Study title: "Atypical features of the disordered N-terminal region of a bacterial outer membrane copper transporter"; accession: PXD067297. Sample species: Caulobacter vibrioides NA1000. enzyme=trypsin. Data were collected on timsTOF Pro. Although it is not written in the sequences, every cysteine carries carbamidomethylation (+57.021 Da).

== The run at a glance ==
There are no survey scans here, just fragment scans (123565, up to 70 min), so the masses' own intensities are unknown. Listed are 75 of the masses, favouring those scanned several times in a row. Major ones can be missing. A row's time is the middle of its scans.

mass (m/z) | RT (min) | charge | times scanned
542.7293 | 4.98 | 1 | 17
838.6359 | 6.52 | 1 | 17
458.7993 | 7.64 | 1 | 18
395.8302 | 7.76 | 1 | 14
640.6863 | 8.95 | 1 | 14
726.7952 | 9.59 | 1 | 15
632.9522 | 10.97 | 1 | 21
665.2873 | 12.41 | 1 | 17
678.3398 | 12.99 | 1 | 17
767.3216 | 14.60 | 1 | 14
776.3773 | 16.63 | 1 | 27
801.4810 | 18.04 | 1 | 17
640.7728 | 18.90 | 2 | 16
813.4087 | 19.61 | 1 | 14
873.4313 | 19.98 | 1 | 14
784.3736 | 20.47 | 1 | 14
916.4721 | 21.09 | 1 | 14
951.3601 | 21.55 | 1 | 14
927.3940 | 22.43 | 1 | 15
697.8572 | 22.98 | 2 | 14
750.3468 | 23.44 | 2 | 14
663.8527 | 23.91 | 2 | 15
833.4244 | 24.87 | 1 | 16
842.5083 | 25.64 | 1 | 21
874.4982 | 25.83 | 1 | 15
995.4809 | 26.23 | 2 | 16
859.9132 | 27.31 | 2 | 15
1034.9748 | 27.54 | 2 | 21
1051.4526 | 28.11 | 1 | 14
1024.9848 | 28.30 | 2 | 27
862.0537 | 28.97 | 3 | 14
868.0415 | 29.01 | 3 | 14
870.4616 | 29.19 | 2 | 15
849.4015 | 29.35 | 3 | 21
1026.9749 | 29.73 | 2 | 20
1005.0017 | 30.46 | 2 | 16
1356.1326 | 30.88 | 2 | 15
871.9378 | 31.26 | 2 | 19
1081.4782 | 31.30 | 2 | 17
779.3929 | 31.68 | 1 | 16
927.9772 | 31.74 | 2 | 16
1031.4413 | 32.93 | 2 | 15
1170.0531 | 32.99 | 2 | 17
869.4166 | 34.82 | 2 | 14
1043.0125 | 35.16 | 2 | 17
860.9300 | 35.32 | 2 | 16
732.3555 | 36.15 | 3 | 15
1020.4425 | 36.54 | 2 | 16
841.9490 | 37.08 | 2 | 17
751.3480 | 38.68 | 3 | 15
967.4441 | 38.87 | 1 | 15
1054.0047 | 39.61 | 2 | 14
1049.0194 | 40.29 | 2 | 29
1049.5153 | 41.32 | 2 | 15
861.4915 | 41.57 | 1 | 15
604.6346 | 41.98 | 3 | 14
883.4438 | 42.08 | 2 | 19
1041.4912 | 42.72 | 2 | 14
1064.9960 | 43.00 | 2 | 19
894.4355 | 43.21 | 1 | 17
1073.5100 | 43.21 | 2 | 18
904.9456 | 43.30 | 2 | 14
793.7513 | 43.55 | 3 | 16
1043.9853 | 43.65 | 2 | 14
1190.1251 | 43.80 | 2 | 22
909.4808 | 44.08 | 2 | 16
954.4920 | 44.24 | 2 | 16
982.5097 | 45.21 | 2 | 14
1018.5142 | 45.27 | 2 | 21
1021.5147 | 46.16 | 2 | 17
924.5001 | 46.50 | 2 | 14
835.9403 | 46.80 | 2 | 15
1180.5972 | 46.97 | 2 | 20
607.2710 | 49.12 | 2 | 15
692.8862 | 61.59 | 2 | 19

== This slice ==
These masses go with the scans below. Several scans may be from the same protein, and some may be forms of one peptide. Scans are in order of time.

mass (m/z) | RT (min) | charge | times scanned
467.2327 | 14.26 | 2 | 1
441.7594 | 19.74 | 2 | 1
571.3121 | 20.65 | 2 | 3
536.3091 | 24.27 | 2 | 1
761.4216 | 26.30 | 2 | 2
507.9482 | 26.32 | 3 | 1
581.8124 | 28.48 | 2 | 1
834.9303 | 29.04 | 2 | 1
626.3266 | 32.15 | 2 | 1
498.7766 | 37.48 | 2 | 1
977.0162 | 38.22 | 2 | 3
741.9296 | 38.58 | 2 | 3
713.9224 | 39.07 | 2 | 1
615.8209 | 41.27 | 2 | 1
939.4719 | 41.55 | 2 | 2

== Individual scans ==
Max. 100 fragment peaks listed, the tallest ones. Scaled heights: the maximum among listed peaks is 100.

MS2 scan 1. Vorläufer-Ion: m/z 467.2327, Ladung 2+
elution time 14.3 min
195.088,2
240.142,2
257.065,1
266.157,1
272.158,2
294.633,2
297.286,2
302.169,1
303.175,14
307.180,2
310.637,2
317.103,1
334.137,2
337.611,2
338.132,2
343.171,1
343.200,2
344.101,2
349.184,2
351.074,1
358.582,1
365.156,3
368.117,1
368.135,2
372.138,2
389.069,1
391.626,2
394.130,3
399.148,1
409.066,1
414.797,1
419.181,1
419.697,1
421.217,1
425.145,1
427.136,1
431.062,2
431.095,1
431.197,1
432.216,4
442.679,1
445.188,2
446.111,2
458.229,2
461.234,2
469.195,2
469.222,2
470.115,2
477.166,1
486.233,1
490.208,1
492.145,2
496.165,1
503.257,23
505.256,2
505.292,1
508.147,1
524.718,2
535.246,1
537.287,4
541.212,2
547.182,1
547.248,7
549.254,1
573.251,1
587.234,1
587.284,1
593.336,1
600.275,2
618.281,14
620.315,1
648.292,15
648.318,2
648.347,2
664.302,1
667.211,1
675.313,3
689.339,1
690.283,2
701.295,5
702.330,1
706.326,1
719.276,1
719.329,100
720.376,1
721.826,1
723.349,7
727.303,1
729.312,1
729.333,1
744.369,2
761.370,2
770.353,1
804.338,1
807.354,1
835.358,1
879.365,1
Ranking:
#1 TITDAEQR, probability 99%
From: HEAT repeat domain-containing protein (CCNA_02636, A0A0H3CB19)
Peak assignments: y2 at 303.175, y3 at 432.216, y4 at 503.257, y5 at 618.281, y6 at 719.329, y4-NH3 at 486.233, y5-H2O at 600.275, p-H2O 2+ at 458.229

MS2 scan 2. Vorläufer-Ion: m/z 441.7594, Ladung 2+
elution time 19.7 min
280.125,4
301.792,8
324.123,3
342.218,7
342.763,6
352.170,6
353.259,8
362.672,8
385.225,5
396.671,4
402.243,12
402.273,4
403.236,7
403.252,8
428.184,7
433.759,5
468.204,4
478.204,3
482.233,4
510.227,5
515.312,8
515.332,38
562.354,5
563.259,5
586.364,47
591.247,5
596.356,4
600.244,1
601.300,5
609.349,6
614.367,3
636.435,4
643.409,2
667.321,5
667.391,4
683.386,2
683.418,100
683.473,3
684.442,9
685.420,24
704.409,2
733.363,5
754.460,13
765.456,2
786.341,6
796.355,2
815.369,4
Ranking:
#1 QAPALVQR, probability 99%
From: Phosphoglycolate phosphatase (gph, Q9A5Z2)
Peak assignments: y3 at 402.243, y4 at 515.332, y5 at 586.364, y6 at 683.418, y6 2+ at 342.218, y7 at 754.460, y3-NH3 at 385.225, b3-NH3 at 280.125

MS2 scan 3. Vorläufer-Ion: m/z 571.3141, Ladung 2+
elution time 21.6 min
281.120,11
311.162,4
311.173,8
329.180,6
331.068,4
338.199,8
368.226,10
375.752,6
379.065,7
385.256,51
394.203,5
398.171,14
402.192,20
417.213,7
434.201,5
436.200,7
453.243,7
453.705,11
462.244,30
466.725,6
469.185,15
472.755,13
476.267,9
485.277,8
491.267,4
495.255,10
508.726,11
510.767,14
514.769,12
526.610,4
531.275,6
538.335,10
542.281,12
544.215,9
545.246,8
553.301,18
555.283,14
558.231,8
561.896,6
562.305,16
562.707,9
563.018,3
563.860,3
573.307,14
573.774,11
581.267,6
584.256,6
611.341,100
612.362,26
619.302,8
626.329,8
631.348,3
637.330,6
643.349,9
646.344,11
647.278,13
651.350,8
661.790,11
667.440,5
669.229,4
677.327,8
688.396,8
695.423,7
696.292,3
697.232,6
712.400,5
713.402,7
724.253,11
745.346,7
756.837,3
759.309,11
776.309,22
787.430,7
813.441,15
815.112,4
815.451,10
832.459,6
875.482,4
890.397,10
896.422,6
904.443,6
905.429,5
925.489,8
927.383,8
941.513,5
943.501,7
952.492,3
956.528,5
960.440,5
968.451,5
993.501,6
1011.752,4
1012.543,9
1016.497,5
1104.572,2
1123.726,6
Ranking:
#1 LSQTTPEPIR, probability 99%
From: Cytosolic protein (CCNA_01219, A0A0H3C6T2)
Peak assignments: y3 at 385.256, y5 at 611.341, y6 at 712.400, y7 at 813.441, y8 at 941.513, y9 2+ at 514.769, b3 at 329.180, b5 at 531.275, y3-NH3 at 368.226, y8-H2O 2+ at 462.244, b3-H2O at 311.173, p-H2O 2+ at 562.305

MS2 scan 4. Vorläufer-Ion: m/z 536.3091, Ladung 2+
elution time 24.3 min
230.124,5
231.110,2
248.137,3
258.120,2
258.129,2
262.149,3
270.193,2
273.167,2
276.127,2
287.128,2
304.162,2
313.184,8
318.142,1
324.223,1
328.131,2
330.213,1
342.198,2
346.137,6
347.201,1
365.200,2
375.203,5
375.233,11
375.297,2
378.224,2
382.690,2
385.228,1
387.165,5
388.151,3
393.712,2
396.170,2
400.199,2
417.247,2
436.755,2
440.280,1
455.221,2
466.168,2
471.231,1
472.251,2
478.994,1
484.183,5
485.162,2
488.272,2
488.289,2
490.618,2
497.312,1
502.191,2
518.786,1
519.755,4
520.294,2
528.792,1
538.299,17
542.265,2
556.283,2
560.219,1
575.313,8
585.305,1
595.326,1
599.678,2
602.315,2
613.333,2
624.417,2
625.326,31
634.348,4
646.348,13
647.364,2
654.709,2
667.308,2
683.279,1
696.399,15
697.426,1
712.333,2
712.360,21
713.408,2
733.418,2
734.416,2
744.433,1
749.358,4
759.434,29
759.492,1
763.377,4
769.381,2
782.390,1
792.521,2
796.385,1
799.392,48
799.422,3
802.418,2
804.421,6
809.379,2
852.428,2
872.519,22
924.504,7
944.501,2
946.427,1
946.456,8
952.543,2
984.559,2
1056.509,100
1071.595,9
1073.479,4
Ranking:
#1 AQLLASAGGGVK, probability 99%
From: 4-hydroxythreonine-4-phosphate dehydrogenase (pdxA, Q9A7N4)
Peak assignments: y5 at 417.247, y6 at 488.289, y7 at 575.313, y8 at 646.348, y9 at 759.434, y10 at 872.519, b3 at 313.184, b5 at 497.312

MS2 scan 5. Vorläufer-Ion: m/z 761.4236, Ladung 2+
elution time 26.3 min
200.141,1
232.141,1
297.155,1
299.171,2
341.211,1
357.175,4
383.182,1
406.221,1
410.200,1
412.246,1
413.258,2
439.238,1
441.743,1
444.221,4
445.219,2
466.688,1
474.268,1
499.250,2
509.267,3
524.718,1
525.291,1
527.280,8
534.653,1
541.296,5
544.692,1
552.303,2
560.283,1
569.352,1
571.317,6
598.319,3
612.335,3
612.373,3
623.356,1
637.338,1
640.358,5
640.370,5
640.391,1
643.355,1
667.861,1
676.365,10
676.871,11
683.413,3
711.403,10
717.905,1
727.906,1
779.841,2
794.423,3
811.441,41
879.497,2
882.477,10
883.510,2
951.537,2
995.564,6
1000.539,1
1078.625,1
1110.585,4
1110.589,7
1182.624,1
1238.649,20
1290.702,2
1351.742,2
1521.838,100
Ranking:
#1 AVIGADLAPAAKPDGR, probability 99%
From: Phosphoglycolate phosphatase (gph, Q9A5Z2)
Peak assignments: y2 at 232.141, y4 at 444.221, y6 at 643.355, y8 at 811.441, y8 2+ at 406.221, y9 at 882.477, y9 2+ at 441.743, y10 at 995.564, y11 at 1110.589, y13 at 1238.649, y14 at 1351.742, y14 2+ at 676.365, b6 at 527.280, b7 at 640.370, b8 at 711.403, b10 at 879.497, b12 at 1078.625, b14 at 1290.702, y8-NH3 at 794.423, y14-NH3 2+ at 667.861, b6-H2O at 509.267, b14-NH3 2+ at 637.338, a7 at 612.373, a8 at 683.413, p at 1521.838, AK internal at 200.141, IGAD internal at 357.175, y14 2+ 13C at 676.871

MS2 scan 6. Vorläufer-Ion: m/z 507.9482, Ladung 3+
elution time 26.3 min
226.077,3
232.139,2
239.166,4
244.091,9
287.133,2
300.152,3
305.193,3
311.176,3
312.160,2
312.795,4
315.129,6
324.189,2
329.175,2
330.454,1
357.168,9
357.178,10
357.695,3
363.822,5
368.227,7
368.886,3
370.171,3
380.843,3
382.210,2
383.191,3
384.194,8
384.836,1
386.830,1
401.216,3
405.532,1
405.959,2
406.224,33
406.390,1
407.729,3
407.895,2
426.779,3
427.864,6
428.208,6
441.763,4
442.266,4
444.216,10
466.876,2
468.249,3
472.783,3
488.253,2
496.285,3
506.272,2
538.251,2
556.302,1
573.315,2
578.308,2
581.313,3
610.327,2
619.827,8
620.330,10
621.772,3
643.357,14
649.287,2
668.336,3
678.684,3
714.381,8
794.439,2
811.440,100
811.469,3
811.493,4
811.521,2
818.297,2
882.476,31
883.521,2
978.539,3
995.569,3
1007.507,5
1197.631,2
The same neutral mass as scan 5, in a different charge state and at about the same time. Shared peaks include that scan's y2, y4, y6, y8, y8 2+, y9 and y10.
Ranking:
#1 AVIGADLAPAAKPDGR, probability 99%
From: Phosphoglycolate phosphatase (gph, Q9A5Z2)
Peak assignments: y2 at 232.139, y4 at 444.216, y6 at 643.357, y7 at 714.381, y7 2+ at 357.695, y8 at 811.440, y8 2+ at 406.224, y9 at 882.476, y10 at 995.569, y13 2+ at 619.827, y10-NH3 at 978.539, GAD internal at 244.091, ADL internal at 300.152, IGAD internal at 357.178, PAAK internal at 368.227, y13 2+ 13C at 620.330

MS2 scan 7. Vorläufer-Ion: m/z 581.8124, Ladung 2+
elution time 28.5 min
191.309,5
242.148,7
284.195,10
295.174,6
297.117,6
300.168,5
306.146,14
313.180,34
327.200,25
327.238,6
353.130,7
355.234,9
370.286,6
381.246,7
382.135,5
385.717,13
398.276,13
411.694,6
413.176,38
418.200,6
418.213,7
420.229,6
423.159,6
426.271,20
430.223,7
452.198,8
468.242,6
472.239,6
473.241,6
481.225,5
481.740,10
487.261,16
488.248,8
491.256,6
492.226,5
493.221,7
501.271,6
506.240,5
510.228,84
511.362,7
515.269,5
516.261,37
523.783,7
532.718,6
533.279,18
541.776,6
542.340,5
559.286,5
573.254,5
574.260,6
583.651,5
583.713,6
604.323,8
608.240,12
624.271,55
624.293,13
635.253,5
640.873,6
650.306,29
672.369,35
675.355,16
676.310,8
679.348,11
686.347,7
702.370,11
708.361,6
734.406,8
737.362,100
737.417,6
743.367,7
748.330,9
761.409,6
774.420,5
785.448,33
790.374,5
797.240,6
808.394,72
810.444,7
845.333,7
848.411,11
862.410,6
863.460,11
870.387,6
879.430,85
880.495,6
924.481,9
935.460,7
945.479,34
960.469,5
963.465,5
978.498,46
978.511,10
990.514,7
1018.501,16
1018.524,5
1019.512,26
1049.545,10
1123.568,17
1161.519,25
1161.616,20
Ranking:
#1 LAVAALNPHAGE, probability 99%
From: 4-hydroxythreonine-4-phosphate dehydrogenase (pdxA, Q9A7N4)
Peak assignments: y4 at 413.176, y5 at 510.228, y6 at 624.271, y7 at 737.362, y8 at 808.394, y9 at 879.430, y10 at 978.498, y11 at 1049.545, b3 at 284.195, b4 at 355.234, b5 at 426.271, y5-H2O at 492.226, y8-H2O at 790.374, y9-NH3 at 862.410, y11-H2O 2+ at 516.261, a4 at 327.238, a5 at 398.276, AVA internal at 242.148

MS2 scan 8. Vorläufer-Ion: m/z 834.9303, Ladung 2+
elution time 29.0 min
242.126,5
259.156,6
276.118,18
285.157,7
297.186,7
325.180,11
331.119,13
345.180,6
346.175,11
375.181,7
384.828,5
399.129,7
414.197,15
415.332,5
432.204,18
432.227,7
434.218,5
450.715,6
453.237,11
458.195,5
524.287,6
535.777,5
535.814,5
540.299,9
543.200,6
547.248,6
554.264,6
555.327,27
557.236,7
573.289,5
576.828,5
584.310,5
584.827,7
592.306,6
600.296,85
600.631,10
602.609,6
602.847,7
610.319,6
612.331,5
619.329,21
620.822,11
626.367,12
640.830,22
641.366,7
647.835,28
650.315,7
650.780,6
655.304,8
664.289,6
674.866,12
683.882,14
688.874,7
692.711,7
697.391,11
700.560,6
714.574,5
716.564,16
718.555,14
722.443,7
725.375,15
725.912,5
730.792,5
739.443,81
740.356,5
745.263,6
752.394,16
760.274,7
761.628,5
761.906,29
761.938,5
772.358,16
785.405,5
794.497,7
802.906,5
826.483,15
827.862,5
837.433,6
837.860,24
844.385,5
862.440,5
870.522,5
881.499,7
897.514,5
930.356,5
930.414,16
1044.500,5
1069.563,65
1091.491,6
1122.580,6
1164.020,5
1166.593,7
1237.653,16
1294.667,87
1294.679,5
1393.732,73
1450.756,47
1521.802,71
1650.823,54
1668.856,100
Ranking:
#1 TSRPLAISAGDPAGVGAE, probability 99%
From: 4-hydroxythreonine-4-phosphate dehydrogenase (pdxA, Q9A7N4)
Peak assignments: y3 at 276.118, y4 at 375.181, y5 at 432.204, y7 at 600.296, y9 at 772.358, y11 at 930.414, b5 at 555.327, b6 at 626.367, b7 at 739.443, b8 at 826.483, b9 at 897.514, b11 at 1069.563, b12 at 1166.593, b13 at 1237.653, b13 2+ at 619.329, b14 at 1294.679, b14 2+ at 647.835, b15 at 1393.732, b16 at 1450.756, b17 at 1521.802, y5-H2O at 414.197, b13-H2O 2+ at 610.319, b15-NH3 2+ at 688.874, b17-H2O 2+ at 752.394, p at 1668.856, AGVG internal at 285.157

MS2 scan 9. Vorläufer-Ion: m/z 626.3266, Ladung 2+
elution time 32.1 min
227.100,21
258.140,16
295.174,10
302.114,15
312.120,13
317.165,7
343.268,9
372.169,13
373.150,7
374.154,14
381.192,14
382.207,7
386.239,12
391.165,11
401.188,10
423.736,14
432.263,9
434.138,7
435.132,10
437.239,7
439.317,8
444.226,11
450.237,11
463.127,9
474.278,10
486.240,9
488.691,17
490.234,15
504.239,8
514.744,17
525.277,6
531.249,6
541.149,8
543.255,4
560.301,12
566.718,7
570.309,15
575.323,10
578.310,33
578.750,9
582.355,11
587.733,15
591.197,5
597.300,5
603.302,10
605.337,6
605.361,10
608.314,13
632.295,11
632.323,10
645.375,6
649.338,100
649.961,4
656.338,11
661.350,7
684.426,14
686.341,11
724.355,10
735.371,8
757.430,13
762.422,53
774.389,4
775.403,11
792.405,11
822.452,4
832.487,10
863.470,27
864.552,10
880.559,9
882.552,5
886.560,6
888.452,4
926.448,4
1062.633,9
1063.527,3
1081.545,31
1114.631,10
Ranking:
#1 VASMTLAQFQR, probability 99%
From: Cytosolic protein (CCNA_01219, A0A0H3C6T2)
Peak assignments: y3 at 450.237, y4 at 578.310, y5 at 649.338, y6 at 762.422, y7 at 863.470, y9 at 1081.545, b3 at 258.140, b5 at 490.234, y5-NH3 at 632.323, y9-H2O at 1063.527, b7-H2O at 656.338, ASMT internal at 391.165

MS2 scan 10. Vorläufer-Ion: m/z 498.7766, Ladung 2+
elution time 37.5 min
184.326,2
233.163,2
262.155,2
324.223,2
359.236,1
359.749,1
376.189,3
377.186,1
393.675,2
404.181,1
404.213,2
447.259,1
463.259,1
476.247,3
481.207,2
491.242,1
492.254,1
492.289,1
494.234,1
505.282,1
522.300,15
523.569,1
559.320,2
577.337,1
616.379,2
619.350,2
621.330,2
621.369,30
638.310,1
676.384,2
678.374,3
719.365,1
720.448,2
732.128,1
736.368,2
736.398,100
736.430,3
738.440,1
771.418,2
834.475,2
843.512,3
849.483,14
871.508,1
Ranking:
#1 FIDVYLAR, probability 99%
From: Phosphoglycolate phosphatase (gph, Q9A5Z2)
Peak assignments: y3 at 359.236, y4 at 522.300, y5 at 621.369, y6 at 736.398, y7 at 849.483, b3 at 376.189, b5 at 638.310, y4-NH3 at 505.282, y6-NH3 at 719.365, a2 at 233.163, VYLA internal at 447.259

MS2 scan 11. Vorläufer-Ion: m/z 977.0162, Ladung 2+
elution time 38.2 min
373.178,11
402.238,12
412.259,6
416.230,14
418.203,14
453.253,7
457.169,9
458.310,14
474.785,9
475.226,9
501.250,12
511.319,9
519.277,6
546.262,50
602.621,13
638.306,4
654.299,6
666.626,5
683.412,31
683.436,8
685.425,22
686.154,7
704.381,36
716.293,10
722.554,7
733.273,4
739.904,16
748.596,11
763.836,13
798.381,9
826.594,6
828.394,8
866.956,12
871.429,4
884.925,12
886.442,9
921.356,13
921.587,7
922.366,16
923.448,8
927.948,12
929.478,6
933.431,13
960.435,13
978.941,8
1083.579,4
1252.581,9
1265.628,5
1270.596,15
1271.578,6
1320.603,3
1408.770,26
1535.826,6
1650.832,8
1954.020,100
Ranking:
#1 GFAAAGAPLDAEQAPALVQR, probability 90%
From: Phosphoglycolate phosphatase (gph, Q9A5Z2)
Peak assignments: y3 at 402.238, y6 at 683.412, y13 2+ at 704.381, y14 2+ at 739.904, y15 at 1535.826, b5 at 418.203, b6 at 475.226, b7 at 546.262, b10 at 871.429, b14 at 1270.596, b18 at 1650.832, b14-H2O at 1252.581, PLDAEQ internal at 654.299

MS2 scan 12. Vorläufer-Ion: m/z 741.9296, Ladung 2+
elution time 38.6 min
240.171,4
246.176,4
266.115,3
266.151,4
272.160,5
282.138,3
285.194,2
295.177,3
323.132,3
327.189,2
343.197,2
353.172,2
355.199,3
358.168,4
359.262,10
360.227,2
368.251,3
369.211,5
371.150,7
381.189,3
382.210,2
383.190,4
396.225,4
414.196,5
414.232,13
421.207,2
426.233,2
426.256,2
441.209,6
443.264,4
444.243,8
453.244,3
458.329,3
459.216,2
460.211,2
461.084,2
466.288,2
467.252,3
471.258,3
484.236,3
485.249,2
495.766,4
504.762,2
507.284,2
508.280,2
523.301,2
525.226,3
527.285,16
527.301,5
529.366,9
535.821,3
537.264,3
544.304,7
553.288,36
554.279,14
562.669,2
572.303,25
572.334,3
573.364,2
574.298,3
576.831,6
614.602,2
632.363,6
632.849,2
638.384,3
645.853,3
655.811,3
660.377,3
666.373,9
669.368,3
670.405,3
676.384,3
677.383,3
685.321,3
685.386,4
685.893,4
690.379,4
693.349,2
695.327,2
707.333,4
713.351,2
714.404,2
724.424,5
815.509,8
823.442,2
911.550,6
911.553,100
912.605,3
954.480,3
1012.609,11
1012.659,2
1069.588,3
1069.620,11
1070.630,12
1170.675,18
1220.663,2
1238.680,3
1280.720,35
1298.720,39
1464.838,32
Ranking:
#1 LAQTGTPGLDAVLVK, probability 99%
From: HEAT repeat domain-containing protein (CCNA_02636, A0A0H3CB19)
Peak assignments: y2 at 246.176, y3 at 359.262, y4 at 458.329, y5 at 529.366, y9 at 911.553, y10 at 1012.609, y11 at 1069.620, y12 at 1170.675, y13 at 1298.720, y14 2+ at 685.386, b4 at 414.232, b5 at 471.258, b6 at 572.303, b7 at 669.368, b10 at 954.480, y12-H2O 2+ at 576.831, y13-H2O at 1280.720, y14-H2O 2+ at 676.384, b3-H2O at 295.177, b4-H2O at 396.225, b5-H2O at 453.244, b13-NH3 at 1220.663, a3 at 285.194, a6 at 544.304, AQTG internal at 358.168, TPGL internal at 369.211, PGLD internal at 383.190, y14 2+ 13C at 685.893, y11 13C at 1070.630

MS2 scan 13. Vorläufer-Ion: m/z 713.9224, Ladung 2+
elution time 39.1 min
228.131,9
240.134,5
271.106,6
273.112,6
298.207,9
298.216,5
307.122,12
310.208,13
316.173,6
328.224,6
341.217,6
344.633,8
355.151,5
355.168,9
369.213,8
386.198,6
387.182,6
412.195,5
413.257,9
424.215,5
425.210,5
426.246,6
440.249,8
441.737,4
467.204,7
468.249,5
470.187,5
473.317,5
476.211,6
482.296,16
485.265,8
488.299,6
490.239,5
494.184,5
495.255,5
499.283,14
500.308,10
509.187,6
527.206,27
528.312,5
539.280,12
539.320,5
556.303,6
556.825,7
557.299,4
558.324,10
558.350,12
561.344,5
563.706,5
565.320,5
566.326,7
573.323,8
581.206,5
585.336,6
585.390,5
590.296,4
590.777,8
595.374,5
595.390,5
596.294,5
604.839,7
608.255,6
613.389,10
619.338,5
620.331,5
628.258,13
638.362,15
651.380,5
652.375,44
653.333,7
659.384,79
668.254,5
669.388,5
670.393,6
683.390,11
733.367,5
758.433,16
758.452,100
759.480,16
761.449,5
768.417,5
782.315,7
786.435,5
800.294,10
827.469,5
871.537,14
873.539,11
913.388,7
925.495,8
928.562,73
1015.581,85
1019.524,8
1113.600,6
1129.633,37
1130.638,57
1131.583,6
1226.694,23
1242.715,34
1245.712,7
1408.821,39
Ranking:
#1 AIINSGLVTAQALR, probability 99%
From: 4-hydroxythreonine-4-phosphate dehydrogenase (pdxA, Q9A7N4)
Peak assignments: y6 at 659.384, y7 at 758.452, y8 at 871.537, y9 at 928.562, y10 at 1015.581, y11 at 1129.633, y11 2+ at 565.320, y12 at 1242.715, b3 at 298.216, b5 at 499.283, b6 at 556.303, b7 at 669.388, b6-NH3 at 539.280, b7-H2O at 651.380, b7-NH3 at 652.375, a6 at 528.312, IIN internal at 341.217

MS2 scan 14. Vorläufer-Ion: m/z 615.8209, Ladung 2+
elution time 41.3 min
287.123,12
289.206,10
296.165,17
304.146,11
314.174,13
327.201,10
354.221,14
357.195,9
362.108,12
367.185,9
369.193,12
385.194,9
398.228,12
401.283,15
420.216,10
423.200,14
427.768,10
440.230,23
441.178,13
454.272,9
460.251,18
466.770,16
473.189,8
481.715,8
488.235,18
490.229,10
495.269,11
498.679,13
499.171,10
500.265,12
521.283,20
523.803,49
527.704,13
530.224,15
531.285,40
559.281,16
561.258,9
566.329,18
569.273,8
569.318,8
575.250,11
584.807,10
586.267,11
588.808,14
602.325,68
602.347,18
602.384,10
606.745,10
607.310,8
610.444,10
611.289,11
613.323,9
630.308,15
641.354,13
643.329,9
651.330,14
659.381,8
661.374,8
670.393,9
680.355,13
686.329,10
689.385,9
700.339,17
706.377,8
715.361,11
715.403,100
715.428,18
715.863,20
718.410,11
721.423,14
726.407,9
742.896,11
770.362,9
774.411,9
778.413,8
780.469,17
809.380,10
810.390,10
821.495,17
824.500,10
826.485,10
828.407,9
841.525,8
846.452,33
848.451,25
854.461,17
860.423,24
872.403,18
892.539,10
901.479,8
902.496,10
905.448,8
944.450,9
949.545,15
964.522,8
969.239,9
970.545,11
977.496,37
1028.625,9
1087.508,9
Ranking:
#1 GPVMMLAAGDLR, probability 99%
From: 4-hydroxythreonine-4-phosphate dehydrogenase (pdxA, Q9A7N4)
Peak assignments: y4 at 460.251, y5 at 531.285, y6 at 602.325, y7 at 715.403, y8 at 846.452, y9 at 977.496, b4 at 385.194, b7 at 700.339, b9 at 828.407, b4-H2O at 367.185, b9-H2O at 810.390, a4 at 357.195, p-NH3 2+ at 607.310, PVMMLA internal at 643.329

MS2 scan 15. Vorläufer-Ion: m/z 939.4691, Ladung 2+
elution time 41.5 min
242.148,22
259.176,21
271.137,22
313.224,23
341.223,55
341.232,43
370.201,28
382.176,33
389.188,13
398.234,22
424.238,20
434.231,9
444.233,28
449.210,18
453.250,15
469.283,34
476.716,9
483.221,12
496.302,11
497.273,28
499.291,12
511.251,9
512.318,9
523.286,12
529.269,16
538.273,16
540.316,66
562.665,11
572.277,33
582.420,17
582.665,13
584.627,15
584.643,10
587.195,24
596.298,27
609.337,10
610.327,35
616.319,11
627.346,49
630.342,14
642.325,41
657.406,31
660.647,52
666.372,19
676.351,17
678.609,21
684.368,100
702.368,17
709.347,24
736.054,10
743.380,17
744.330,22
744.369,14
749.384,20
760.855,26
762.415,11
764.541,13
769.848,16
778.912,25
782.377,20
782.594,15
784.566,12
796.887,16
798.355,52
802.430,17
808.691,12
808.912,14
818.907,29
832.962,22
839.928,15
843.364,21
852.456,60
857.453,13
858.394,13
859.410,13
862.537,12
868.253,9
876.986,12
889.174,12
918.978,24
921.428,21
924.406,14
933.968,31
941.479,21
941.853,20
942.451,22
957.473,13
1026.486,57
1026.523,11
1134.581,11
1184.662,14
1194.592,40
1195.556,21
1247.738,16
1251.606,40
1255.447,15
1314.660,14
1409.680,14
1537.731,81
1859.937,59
Ranking:
#1 ALGVQASGPAPADTLFHPE, probability 99%
From: 4-hydroxythreonine-4-phosphate dehydrogenase (pdxA, Q9A7N4)
Peak assignments: y3 at 382.176, y5 at 642.325, y6 at 743.380, y7 at 858.394, y9 at 1026.486, y11 at 1194.592, y12 at 1251.606, y14 at 1409.680, y15 at 1537.731, y16 2+ at 818.907, b3 at 242.148, b4 at 341.223, b5 at 469.283, b6 at 540.316, b7 at 627.346, b8 at 684.368, b10 at 852.456, y15-NH3 2+ at 760.855, b6-NH3 at 523.286, b7-H2O at 609.337, b7-NH3 at 610.327, b17-NH3 2+ at 808.912, a4 at 313.224, a6 at 512.318

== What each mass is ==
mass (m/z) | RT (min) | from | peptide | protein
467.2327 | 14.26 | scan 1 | TITDAEQR | HEAT repeat domain-containing protein (A0A0H3CB19)
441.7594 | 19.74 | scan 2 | QAPALVQR | gph
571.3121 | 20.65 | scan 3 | LSQTTPEPIR | Cytosolic protein (A0A0H3C6T2)
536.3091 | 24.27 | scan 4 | AQLLASAGGGVK | pdxA
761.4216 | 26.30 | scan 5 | AVIGADLAPAAKPDGR | gph
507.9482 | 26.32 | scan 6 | AVIGADLAPAAKPDGR | gph
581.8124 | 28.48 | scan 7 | LAVAALNPHAGE | pdxA
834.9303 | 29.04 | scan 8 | TSRPLAISAGDPAGVGAE | pdxA
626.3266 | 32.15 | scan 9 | VASMTLAQFQR | Cytosolic protein (A0A0H3C6T2)
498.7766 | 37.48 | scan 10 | FIDVYLAR | gph
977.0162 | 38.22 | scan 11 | GFAAAGAPLDAEQAPALVQR | gph
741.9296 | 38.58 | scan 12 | LAQTGTPGLDAVLVK | HEAT repeat domain-containing protein (A0A0H3CB19)
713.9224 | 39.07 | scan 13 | AIINSGLVTAQALR | pdxA
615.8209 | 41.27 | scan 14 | GPVMMLAAGDLR | pdxA
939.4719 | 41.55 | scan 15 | ALGVQASGPAPADTLFHPE | pdxA

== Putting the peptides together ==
- Scans 1 and 12: 2 peptides of HEAT repeat domain-containing protein (CCNA_02636, A0A0H3CB19). These scans cover residues 12-19 and 26-40 of its 132 residues.
- Scans 2, 5, 6, 10 and 11: 4 peptides of Phosphoglycolate phosphatase (gph, Q9A5Z2). These scans cover residues 63-90 and 141-156 of its 237 residues.
- Scans 3 and 9: 2 peptides of Cytosolic protein (CCNA_01219, A0A0H3C6T2). These scans cover residues 12-21 and 94-104 of its 293 residues.
- Scans 4, 7, 8, 13, 14 and 15: 6 peptides of 4-hydroxythreonine-4-phosphate dehydrogenase (pdxA, Q9A7N4). These scans cover residues 2-19, 41-52, 151-162, 183-196, 206-217 and 238-256 of its 333 residues.